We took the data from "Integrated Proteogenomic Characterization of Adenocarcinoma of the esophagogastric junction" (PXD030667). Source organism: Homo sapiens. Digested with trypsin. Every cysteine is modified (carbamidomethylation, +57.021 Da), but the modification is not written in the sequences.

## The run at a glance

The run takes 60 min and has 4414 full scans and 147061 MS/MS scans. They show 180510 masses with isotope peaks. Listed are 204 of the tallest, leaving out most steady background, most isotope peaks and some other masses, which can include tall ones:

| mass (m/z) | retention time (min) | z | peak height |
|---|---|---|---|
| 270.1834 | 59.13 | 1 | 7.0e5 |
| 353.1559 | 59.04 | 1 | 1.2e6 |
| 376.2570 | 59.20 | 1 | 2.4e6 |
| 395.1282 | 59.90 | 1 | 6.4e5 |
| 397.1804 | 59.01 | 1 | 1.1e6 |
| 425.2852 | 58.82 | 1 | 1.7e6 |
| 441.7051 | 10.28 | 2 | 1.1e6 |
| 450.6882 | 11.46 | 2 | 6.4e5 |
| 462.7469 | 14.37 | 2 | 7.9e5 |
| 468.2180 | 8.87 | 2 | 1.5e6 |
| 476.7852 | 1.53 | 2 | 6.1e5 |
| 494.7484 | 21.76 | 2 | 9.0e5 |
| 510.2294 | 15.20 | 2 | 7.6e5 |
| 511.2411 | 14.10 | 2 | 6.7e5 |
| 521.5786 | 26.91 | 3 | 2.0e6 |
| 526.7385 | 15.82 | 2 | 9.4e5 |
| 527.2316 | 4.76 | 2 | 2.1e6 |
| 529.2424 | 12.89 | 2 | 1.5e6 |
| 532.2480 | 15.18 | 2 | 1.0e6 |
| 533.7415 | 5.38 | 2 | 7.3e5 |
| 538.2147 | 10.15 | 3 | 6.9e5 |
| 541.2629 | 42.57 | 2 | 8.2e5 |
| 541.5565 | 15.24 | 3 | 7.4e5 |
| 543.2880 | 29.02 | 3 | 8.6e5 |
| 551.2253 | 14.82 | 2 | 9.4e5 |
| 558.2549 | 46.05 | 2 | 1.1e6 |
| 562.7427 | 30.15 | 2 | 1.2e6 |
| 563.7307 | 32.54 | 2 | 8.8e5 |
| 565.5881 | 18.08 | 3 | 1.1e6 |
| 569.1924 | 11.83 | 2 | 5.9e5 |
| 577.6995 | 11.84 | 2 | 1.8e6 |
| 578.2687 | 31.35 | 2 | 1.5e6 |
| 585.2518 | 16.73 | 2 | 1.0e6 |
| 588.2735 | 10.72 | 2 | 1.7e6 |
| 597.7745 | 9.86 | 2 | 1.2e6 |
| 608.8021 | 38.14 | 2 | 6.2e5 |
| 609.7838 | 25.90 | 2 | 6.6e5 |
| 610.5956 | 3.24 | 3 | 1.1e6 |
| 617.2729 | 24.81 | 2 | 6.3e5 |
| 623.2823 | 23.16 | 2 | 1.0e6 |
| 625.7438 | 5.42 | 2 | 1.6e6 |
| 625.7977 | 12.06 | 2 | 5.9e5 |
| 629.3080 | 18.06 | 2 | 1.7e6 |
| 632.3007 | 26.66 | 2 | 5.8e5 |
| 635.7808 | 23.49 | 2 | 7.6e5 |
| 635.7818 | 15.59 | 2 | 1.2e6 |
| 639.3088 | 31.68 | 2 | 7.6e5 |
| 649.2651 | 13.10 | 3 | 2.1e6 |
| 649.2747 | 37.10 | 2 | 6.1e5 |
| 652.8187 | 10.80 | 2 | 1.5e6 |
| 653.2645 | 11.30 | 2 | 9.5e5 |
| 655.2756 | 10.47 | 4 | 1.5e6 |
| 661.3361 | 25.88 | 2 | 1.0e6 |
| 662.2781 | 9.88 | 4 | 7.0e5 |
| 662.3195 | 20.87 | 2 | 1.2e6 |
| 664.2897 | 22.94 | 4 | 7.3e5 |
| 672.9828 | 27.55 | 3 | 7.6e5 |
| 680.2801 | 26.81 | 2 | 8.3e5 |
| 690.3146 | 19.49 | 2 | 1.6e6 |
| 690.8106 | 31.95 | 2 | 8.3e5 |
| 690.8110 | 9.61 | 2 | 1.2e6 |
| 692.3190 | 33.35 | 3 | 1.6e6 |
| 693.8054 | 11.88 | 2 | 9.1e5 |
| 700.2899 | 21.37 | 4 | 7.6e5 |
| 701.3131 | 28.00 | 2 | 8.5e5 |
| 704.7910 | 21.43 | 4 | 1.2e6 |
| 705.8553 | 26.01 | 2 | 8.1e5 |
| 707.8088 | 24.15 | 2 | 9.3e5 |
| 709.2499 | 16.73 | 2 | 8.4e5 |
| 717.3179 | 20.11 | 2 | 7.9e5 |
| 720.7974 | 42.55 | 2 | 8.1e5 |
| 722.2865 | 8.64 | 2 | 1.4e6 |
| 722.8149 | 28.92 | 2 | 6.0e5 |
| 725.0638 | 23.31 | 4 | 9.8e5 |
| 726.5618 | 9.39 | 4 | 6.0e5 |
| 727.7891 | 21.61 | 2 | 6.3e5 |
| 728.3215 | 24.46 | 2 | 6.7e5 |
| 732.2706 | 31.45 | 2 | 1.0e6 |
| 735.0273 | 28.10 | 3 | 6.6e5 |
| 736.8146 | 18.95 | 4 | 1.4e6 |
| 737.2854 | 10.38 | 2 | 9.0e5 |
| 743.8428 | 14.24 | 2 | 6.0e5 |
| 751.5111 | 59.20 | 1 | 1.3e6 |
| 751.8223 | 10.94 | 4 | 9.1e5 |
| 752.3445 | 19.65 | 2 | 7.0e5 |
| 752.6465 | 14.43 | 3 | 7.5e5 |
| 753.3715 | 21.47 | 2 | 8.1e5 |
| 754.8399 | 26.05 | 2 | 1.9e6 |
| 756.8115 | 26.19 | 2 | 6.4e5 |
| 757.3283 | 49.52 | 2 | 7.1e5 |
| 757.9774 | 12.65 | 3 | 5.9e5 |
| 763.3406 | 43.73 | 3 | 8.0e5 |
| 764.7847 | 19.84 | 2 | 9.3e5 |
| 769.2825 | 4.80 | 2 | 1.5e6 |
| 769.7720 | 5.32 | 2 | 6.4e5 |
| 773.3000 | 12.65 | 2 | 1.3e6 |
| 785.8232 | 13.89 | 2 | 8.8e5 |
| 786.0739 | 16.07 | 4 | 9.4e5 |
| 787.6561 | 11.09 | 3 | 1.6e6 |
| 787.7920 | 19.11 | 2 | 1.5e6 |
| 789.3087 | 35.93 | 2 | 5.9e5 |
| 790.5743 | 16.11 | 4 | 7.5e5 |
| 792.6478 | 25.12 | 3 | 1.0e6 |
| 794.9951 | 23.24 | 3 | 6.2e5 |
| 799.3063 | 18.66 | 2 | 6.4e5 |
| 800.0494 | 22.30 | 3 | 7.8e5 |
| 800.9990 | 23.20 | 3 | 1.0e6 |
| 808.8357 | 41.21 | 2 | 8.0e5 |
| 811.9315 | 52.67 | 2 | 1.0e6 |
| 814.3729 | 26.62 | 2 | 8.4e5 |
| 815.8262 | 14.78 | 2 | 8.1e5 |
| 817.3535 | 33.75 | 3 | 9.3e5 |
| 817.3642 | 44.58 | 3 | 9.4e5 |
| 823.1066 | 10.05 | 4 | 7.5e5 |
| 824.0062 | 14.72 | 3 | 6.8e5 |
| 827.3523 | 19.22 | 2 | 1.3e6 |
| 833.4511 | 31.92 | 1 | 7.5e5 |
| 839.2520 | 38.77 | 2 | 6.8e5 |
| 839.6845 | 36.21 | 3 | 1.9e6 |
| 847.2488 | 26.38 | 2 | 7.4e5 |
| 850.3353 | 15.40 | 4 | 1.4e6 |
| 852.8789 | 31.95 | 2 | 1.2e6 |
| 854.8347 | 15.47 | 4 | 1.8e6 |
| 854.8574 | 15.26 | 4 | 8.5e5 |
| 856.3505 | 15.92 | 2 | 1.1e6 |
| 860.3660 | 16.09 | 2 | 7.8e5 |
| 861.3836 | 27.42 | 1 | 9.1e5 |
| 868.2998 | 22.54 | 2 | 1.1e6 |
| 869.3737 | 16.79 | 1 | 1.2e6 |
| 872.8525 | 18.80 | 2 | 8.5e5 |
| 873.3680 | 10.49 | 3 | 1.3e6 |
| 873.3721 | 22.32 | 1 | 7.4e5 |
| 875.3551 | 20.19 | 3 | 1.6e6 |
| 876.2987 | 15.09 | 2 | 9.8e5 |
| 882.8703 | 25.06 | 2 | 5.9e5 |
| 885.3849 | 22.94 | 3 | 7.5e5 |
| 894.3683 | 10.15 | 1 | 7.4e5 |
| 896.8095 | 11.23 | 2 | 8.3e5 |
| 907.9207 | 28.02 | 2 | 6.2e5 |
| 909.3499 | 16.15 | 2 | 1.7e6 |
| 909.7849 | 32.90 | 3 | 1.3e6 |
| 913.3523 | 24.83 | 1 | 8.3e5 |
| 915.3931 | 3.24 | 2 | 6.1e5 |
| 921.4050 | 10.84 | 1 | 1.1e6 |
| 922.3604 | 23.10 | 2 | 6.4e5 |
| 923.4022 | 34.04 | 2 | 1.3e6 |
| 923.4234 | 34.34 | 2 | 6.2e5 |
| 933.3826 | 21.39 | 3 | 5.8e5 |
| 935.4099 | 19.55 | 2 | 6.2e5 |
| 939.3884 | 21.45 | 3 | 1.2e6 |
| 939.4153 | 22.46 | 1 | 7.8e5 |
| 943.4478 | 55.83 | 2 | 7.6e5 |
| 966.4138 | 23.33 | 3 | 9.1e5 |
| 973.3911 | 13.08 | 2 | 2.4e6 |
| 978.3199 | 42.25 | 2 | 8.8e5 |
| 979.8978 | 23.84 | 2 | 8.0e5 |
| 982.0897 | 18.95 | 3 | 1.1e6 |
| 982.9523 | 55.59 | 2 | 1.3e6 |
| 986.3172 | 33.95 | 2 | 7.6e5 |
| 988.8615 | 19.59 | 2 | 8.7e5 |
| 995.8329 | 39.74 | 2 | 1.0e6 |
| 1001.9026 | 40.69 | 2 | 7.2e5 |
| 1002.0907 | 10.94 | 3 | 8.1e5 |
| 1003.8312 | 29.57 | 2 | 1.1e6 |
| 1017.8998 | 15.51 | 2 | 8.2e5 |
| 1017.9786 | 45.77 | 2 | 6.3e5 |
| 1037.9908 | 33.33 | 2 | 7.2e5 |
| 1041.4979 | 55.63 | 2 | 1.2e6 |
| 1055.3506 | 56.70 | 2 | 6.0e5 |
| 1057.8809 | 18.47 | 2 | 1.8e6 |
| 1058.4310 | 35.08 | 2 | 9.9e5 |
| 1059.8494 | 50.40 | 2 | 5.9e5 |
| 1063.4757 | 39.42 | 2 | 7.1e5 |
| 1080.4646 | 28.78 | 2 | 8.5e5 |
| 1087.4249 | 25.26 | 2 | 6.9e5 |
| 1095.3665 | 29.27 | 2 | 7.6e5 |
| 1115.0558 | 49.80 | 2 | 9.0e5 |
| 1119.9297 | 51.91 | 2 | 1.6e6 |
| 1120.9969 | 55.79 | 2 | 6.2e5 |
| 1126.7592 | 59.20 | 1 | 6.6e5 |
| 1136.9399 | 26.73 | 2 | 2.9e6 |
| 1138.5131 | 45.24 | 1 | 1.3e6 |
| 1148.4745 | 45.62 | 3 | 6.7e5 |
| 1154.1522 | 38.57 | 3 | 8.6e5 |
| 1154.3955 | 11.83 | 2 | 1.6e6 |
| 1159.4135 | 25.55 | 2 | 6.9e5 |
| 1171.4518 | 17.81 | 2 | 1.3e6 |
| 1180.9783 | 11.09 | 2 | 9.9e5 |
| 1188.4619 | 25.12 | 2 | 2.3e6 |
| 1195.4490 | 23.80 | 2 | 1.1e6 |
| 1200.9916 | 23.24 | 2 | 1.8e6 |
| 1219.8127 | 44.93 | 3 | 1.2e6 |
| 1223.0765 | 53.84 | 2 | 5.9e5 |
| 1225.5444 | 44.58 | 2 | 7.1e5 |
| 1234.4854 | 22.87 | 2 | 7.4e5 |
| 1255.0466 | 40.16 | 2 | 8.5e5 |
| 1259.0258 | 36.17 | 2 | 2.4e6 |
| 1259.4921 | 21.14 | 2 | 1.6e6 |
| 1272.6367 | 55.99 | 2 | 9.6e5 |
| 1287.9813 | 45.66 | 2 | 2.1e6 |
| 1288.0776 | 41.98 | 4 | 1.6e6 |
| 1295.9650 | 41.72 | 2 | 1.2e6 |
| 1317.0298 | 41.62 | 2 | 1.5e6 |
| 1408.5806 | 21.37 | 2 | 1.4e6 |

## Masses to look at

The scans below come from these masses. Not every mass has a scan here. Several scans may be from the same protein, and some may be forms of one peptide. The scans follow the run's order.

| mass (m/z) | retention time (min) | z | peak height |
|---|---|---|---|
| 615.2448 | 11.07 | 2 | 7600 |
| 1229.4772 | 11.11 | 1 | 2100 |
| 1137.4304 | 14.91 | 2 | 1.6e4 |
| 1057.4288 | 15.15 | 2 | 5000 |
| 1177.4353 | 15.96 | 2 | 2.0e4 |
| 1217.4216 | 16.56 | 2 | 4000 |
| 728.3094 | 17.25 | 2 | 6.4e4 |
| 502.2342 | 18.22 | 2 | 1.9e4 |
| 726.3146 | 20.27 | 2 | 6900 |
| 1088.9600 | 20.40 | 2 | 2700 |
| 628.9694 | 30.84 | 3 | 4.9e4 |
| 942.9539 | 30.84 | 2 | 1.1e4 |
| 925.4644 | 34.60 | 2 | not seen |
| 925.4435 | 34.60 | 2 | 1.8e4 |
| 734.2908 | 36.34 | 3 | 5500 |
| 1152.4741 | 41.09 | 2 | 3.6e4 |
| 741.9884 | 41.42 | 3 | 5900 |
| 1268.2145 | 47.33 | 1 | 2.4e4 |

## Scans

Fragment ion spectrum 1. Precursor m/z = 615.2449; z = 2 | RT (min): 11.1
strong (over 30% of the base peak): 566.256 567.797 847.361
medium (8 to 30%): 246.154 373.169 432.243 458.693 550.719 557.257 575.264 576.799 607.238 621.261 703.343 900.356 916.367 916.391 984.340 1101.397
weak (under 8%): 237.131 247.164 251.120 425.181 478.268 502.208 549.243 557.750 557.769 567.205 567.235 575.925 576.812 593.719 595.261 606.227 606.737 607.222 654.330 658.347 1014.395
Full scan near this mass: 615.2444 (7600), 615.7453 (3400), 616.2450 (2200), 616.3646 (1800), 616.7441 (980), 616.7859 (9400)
Top candidate: KSS[Phospho]PEMEDAR [probable]
Source protein: Msx2-interacting protein (SPEN, Q96T58)
Ion assignments:
y2: 246.154
y8-H3PO4++: 458.693
y9-H3PO4++: 502.208
precursor-H3PO4++: 566.256
precursor-NH3++: 606.737
precursor-NH3++ M+1: 607.238
y5: 621.261
y7: 847.361
y8-H3PO4: 916.391
b8: 984.340
y9: 1101.397

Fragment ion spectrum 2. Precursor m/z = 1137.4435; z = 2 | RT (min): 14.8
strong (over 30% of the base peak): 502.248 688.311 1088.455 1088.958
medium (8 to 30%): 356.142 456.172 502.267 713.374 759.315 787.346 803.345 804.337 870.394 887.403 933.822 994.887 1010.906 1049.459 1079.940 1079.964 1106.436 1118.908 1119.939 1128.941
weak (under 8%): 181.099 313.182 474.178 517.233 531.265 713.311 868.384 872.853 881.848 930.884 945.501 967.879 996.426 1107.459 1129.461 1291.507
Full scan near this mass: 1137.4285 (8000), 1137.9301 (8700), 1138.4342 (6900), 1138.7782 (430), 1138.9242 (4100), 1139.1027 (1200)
Top candidate: DAVETNEKS[Phospho]NDSTDGEPEEK [favoured]; alternatively DAVETNEKSNDS[Phospho]TDGEPEEK [outside chance]
Source protein: TATA-binding protein-associated factor 172 (BTAF1, O14981)
Ion assignments (top candidate):
internal-EPE: 356.142
internal-ETNE: 474.178
y4: 502.248
y6: 688.311
b7: 759.315
y7: 803.345
b8-NH3: 870.394
b8: 887.403
y17++: 994.887
y19++: 1079.940
precursor-H3PO4++: 1088.455
precursor-H3PO4++ M+1: 1088.958
y10: 1106.436
precursor-NH3++: 1128.941

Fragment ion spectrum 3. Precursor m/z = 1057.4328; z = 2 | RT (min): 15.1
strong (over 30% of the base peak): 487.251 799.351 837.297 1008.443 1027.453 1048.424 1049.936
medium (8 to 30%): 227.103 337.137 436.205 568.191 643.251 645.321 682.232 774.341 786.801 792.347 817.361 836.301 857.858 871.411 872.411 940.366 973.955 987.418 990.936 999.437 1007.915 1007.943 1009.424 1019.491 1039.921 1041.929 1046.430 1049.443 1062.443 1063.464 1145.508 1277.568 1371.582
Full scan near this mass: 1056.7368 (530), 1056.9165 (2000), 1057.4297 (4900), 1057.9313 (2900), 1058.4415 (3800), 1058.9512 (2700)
Top candidate: [Gln->pyro-Glu]-QEDTENHPKT[Phospho]PESAPENK [probable]
Source protein: Msx2-interacting protein (SPEN, Q96T58)
Ion assignments:
internal-PE: 227.103
y4: 487.251
b5-H2O: 568.191
y6: 645.321
b6-H2O: 682.232
b7: 837.297
y8: 871.411
precursor-H3PO4++: 1008.443
precursor-H2O++: 1048.424
b9: 1062.443
y11: 1277.568
b12-H3PO4: 1371.582

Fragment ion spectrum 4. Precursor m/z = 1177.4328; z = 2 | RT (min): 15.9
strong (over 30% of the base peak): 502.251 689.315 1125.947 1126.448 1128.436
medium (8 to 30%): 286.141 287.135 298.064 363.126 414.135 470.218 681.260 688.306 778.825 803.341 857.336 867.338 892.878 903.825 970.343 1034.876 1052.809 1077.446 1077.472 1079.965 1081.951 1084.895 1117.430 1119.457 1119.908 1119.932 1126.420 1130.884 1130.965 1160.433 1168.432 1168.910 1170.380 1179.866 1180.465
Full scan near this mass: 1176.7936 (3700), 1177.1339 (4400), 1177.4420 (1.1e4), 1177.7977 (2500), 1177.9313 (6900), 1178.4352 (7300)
Top candidate: DAVETNEKS[Phospho]NDS[Phospho]TDGEPEEK [outside chance]; alternatively DAVETNEKS[Phospho]NDST[Phospho]DGEPEEK [outside chance]; alternatively DAVETNEKSNDS[Phospho]T[Phospho]DGEPEEK [outside chance]; alternatively DAVET[Phospho]NEKSNDS[Phospho]TDGEPEEK [outside chance]
Source protein: TATA-binding protein-associated factor 172 (BTAF1, O14981), if the peptide is right
Ion assignments (top candidate):
b3: 286.141
y4: 502.251
y6: 688.306
y7: 803.341
y16++: 970.343
y17++: 1034.876
y19++: 1119.908
precursor-H3PO4++: 1128.436
b10: 1168.432
precursor-NH3++: 1168.910

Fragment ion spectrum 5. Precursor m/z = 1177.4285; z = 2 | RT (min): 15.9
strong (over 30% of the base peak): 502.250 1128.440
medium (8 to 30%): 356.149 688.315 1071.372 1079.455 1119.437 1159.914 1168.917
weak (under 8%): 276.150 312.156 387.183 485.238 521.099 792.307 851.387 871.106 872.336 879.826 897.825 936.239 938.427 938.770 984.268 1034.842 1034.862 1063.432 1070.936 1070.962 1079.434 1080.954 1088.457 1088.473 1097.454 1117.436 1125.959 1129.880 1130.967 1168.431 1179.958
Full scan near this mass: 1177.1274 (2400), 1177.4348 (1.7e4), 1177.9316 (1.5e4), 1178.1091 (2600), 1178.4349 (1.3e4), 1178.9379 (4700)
Top candidate: DAVET[Phospho]NEKSNDS[Phospho]TDGEPEEK [outside chance]; alternatively DAVETNEKS[Phospho]NDS[Phospho]TDGEPEEK [outside chance]; alternatively DAVETNEKSNDS[Phospho]T[Phospho]DGEPEEK [outside chance]; alternatively DAVET[Phospho]NEKSNDST[Phospho]DGEPEEK [outside chance]
Source protein: TATA-binding protein-associated factor 172 (BTAF1, O14981), if the peptide is right
Ion assignments (top candidate):
y2: 276.150
y3-H2O: 387.183
y4: 502.250
y6: 688.315
y15++: 879.826
y17++: 1034.862
y19-H3PO4++: 1070.936
y9: 1071.372
precursor-H3PO4++: 1128.440
b10: 1168.431
precursor-NH3++: 1168.917

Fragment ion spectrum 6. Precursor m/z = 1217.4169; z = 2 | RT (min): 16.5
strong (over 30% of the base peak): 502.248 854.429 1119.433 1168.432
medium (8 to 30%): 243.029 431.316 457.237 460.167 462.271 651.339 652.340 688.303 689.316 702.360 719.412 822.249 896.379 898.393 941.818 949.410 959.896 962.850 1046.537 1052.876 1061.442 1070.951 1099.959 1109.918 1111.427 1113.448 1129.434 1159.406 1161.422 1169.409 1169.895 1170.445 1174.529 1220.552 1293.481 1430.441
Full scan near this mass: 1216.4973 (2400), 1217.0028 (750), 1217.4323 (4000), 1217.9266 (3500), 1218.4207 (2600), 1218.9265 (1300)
Top candidate: unassigned

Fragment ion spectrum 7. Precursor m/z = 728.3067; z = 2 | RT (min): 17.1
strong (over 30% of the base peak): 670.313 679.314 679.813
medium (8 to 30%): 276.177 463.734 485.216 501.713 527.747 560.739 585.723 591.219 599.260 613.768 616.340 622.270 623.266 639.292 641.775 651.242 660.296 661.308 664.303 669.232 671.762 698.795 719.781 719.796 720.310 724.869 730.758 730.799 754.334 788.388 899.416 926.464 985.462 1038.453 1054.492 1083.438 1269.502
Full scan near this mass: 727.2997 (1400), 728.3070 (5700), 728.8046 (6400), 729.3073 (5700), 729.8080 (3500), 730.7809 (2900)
Top candidate: IGDSS[Phospho]QGDNNLQK [favoured]; alternatively IGDS[Phospho]SQGDNNLQK [outside chance]
Source protein: Ubiquitin-protein ligase E3A (UBE3A, Q05086)
Ion assignments (top candidate):
y5: 616.340
y12++: 671.762
precursor-H3PO4++: 679.314
precursor-NH3++: 719.796
y7: 788.388
y8-NH3: 899.416
y9-H3PO4: 985.462
y9: 1083.438

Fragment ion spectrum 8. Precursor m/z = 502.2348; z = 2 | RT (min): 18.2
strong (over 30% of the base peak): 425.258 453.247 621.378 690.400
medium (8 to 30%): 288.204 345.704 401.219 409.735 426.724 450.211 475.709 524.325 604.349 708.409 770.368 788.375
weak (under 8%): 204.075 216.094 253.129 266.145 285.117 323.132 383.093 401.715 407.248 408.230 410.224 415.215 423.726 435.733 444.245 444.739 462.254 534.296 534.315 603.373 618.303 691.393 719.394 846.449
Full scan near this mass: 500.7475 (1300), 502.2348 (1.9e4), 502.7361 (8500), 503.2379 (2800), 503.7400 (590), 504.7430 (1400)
Top candidate: SQS[Phospho]PVHLR [secure]
Source protein: Msx2-interacting protein (SPEN, Q96T58)
Ion assignments:
b2: 216.094
b3-H3PO4: 285.117
y2: 288.204
y6-H3PO4++: 345.704
b3: 383.093
y3-H2O: 407.248
y3-NH3: 408.230
y7-H3PO4++: 409.735
y3: 425.258
y7-NH3++: 450.211
precursor-H3PO4++: 453.247
y4: 524.325
y5-NH3: 604.349
y5: 621.378
y6-H3PO4: 690.400
y6-H2O: 770.368
y6: 788.375

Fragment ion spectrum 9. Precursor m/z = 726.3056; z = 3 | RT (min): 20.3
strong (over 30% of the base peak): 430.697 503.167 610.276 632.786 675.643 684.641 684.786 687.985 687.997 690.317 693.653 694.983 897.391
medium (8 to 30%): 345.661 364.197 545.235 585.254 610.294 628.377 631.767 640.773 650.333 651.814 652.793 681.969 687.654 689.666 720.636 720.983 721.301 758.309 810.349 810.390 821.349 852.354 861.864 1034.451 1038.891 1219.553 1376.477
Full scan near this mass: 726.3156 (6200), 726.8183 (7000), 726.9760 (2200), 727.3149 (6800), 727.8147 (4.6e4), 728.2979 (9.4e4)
Top candidate: [Gln->pyro-Glu]-QSEKPHS[Phospho]TPPQSCTSDLSK [outside chance]; alternatively [Gln->pyro-Glu]-QSEKPHST[Phospho]PPQSCTSDLSK [outside chance]
Source protein: Msx2-interacting protein (SPEN, Q96T58), if the peptide is right
Ion assignments (top candidate):
b6++: 345.661
b8-H3PO4++: 430.697
y11++: 610.294
b11-H2O++: 631.767
b11++: 640.773
y6: 650.333
y12-H2O++: 651.814
b6: 690.317
precursor-H3PO4+++: 693.653
precursor-NH3+++: 720.636
y15-H2O++: 852.354
y8: 897.391
y11: 1219.553

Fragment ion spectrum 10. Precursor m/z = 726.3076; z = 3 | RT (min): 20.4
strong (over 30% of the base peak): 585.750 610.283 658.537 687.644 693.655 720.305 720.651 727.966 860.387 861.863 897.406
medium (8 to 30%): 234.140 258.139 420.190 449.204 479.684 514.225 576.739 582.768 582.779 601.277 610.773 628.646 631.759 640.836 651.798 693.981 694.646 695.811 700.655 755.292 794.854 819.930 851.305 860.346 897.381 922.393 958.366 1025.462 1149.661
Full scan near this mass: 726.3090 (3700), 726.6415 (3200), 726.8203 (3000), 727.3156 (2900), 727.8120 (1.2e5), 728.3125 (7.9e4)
Top candidate: [Gln->pyro-Glu]-QS[Phospho]EKPHSTPPQSCTSDLSK [outside chance]; alternatively [Gln->pyro-Glu]-QSEKPHS[Phospho]TPPQSCTSDLSK [outside chance]; alternatively [Gln->pyro-Glu]-QSEKPHST[Phospho]PPQSCTSDLSK [outside chance]
Source protein: Msx2-interacting protein (SPEN, Q96T58), if the peptide is right
Ion assignments (top candidate):
y8++: 449.204
b8++: 479.684
b10++: 576.739
y11-H2O++: 601.277
y11++: 610.283
b11-H2O++: 631.759
y12-H2O++: 651.798
precursor-H3PO4+++: 693.655
y13-NH3++: 695.811
precursor-H2O+++: 720.305
b13-H2O++: 755.292
b8-H3PO4: 860.387
y8: 897.406
b8: 958.366
y9: 1025.462

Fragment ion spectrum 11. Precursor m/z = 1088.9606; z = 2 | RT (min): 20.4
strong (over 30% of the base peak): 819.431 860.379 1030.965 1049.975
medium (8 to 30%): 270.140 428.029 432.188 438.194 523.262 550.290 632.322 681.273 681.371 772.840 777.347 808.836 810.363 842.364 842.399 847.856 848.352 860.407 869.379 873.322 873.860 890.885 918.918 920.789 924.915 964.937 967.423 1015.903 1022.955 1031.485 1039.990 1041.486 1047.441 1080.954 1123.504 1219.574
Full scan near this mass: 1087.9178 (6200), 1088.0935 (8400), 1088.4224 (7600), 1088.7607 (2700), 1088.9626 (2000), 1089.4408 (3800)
Top candidate: [Gln->pyro-Glu]-QSEKPHST[Phospho]PPQSCTSDLSK [uncertain]
Source protein: Msx2-interacting protein (SPEN, Q96T58), if the peptide is right
Ion assignments:
b4-H2O: 438.194
y6-H2O: 632.322
b7: 777.347
y7: 810.363
b8-H3PO4: 860.379
b18++: 1015.903
precursor-H3PO4++: 1039.990
y11: 1219.574

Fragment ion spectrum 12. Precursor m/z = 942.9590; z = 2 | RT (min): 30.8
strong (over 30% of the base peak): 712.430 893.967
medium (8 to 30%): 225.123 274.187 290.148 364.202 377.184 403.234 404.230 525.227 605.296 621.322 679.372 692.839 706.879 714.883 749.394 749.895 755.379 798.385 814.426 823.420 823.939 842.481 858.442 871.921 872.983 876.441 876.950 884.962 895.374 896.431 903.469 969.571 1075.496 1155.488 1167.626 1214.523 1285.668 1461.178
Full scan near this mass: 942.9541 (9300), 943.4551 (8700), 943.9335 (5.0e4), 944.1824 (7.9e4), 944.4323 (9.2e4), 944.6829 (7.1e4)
Top candidate: AAFSKDES[Phospho]KEPIVEVR [probable]; alternatively AAFS[Phospho]KDESKEPIVEVR [outside chance]
Source protein: Neural cell adhesion molecule 1 (NCAM1, P13591)
Ion assignments (top candidate):
y2: 274.187
b3: 290.148
b4: 377.184
y3: 403.234
y6: 712.430
y13-H3PO4++: 749.394
y13-H3PO4++ M+1: 749.895
y13++: 798.385
y15-H3PO4++: 858.442
y14++: 871.921
precursor-H3PO4++: 893.967
y8: 969.571
b10-H3PO4: 1075.496
b10-H2O: 1155.488
y10-H3PO4: 1167.626

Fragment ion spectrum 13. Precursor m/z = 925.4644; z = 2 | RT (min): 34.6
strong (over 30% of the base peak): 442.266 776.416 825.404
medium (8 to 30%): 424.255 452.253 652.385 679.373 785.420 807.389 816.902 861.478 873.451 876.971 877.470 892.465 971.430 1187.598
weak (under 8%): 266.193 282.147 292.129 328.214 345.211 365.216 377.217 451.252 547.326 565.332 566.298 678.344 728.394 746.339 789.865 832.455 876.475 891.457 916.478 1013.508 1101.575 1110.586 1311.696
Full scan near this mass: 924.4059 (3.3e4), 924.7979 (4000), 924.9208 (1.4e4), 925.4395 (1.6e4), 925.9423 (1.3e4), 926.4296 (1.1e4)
Top candidate: LSPPVASGGIPHQS[Phospho]PPTK [favoured]; alternatively LSPPVAS[Phospho]GGIPHQSPPTK [outside chance]
Source protein: Msx2-interacting protein (SPEN, Q96T58)
Ion assignments (top candidate):
y3: 345.211
internal-PPVA: 365.216
b4-H2O: 377.217
y4-H2O: 424.255
y4: 442.266
b6-H2O: 547.326
b6: 565.332
y14-H3PO4++: 679.373
y16-NH3++: 816.902
y16++: 825.404
b10-H2O: 861.478
y8-H3PO4: 873.451
precursor-H3PO4++: 876.475
precursor-H3PO4++ M+1: 876.971
precursor-H3PO4++ M+2: 877.470
y8: 971.430
y12-H3PO4: 1187.598

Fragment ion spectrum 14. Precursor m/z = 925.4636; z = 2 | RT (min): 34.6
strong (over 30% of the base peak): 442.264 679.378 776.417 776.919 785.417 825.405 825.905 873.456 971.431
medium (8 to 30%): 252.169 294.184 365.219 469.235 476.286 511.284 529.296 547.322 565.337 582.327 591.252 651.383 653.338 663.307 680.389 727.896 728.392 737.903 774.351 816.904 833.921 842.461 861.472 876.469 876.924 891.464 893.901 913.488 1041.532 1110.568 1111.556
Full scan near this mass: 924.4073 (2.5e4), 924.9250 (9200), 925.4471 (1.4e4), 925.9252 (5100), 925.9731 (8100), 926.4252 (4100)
Top candidate: LSPPVASGGIPHQS[Phospho]PPTK [probable]
Source protein: Msx2-interacting protein (SPEN, Q96T58)
Ion assignments:
internal-PPVA: 365.219
y4: 442.264
b5-H2O: 476.286
y5-H3PO4: 511.284
b6-H2O: 547.322
b6: 565.337
y5-H2O: 591.252
y14-H3PO4++: 679.378
y15-H3PO4++: 727.896
y15-H3PO4++ M+1: 728.392
y7-H3PO4: 776.417
y16-NH3++: 816.904
y16++: 825.405
y16++ M+1: 825.905
b10-H2O: 861.472
y8-H3PO4: 873.456
precursor-H3PO4++: 876.469
y8: 971.431

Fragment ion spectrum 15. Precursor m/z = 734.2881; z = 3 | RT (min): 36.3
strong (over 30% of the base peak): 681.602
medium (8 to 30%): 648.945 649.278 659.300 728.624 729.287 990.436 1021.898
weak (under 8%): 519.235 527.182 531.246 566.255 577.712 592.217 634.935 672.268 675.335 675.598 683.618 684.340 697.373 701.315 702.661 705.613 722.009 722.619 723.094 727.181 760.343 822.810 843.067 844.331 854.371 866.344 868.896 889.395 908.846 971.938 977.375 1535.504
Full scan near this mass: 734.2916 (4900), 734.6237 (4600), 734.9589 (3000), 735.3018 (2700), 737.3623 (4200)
Top candidate: not identified

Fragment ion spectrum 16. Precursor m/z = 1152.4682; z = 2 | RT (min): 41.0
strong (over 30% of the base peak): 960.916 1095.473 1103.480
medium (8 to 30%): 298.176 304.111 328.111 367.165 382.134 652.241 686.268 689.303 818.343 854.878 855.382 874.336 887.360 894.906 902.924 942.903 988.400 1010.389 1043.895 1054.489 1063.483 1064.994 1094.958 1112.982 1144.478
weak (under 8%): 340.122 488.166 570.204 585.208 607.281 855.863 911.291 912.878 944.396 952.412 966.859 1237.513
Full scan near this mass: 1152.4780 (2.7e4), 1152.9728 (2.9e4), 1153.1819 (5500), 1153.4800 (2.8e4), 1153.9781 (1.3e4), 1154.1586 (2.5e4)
Top candidate: VADPDHDHTGFLT[Phospho]EY[Phospho]VATR [uncertain]; alternatively VADPDHDHT[Phospho]GFLTEY[Phospho]VATR [outside chance]; alternatively VADPDHDHTGFLT[Phospho]EYVAT[Phospho]R [outside chance]; alternatively VADPDHDHT[Phospho]GFLTEYVAT[Phospho]R [outside chance]
Source protein: Mitogen-activated protein kinase 1 (MAPK1, P28482)
Ion assignments (top candidate):
internal-DPD: 328.111
y5: 689.303
y6: 818.343
y14-H3PO4++: 854.878
y14-H3PO4++ M+1: 855.382
b8: 887.360
y16-H3PO4++: 960.916
b9: 988.400
precursor-H3PO4++: 1103.480

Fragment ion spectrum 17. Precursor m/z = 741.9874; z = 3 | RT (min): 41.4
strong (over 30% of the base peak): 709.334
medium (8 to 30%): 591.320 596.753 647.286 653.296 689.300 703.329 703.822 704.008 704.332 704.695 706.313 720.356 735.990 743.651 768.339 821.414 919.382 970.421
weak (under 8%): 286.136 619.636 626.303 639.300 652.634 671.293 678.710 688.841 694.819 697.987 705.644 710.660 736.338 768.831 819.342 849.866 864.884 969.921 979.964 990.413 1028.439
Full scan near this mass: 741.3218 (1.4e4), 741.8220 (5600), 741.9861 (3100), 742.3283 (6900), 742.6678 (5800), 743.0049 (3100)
Top candidate: VADPDHDHTGFLTEYVAT[Phospho]R [probable]
Source protein: Mitogen-activated protein kinase 1 (MAPK1, P28482)
Ion assignments:
b3: 286.136
y5-H3PO4: 591.320
b11++: 596.753
b12++: 653.296
y5-H2O: 671.293
y5: 689.300
b13-H2O++: 694.819
b13++: 703.822
precursor-H3PO4+++: 709.334
precursor-H2O+++: 735.990
b14++: 768.339
y7-H3PO4: 821.414
b15++: 849.866
y7: 919.382
y16++: 969.921
y16++ M+1: 970.421

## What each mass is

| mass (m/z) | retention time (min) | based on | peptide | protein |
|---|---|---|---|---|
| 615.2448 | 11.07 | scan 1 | KSS[Phospho]PEMEDAR | SPEN |
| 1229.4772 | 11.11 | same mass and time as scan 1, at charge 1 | KSS[Phospho]PEMEDAR | SPEN |
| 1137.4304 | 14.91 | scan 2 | DAVETNEKS[Phospho]NDSTDGEPEEK (site uncertain) | BTAF1 |
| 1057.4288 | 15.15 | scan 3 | [Gln->pyro-Glu]-QEDTENHPKT[Phospho]PESAPENK | SPEN |
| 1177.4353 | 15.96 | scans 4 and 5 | DAVET[Phospho]NEKSNDS[Phospho]TDGEPEEK (only a guess) | BTAF1, if the peptide is right |
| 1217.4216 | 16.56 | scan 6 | no label | - |
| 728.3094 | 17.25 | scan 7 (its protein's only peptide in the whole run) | IGDSS[Phospho]QGDNNLQK (site uncertain) | UBE3A (rests on one peptide) |
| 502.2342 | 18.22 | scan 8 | SQS[Phospho]PVHLR | SPEN |
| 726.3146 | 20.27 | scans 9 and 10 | [Gln->pyro-Glu]-QS[Phospho]EKPHSTPPQSCTSDLSK (only a guess) | SPEN, if the peptide is right |
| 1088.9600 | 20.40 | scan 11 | [Gln->pyro-Glu]-QSEKPHST[Phospho]PPQSCTSDLSK (only a guess) | SPEN, if the peptide is right |
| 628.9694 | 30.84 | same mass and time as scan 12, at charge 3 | AAFSKDES[Phospho]KEPIVEVR (site uncertain) | NCAM1 |
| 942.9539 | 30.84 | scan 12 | AAFSKDES[Phospho]KEPIVEVR (site uncertain) | NCAM1 |
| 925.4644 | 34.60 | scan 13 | LSPPVASGGIPHQS[Phospho]PPTK (site uncertain) | SPEN |
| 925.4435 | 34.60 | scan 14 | LSPPVASGGIPHQS[Phospho]PPTK | SPEN |
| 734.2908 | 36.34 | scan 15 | no label | - |
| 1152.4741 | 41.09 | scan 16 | VADPDHDHTGFLT[Phospho]EY[Phospho]VATR (site uncertain) | MAPK1 |
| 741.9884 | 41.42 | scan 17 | VADPDHDHTGFLTEYVAT[Phospho]R | MAPK1 |
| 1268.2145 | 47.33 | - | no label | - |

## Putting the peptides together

- Scans 1, 3, 8, 13 and 14: 4 peptides of Msx2-interacting protein (SPEN, Q96T58). These scans cover residues 725-732, 1004-1013, 1610-1627 and 2480-2497 of its 3664 residues. Scans 9, 10 and 11 may belong here too.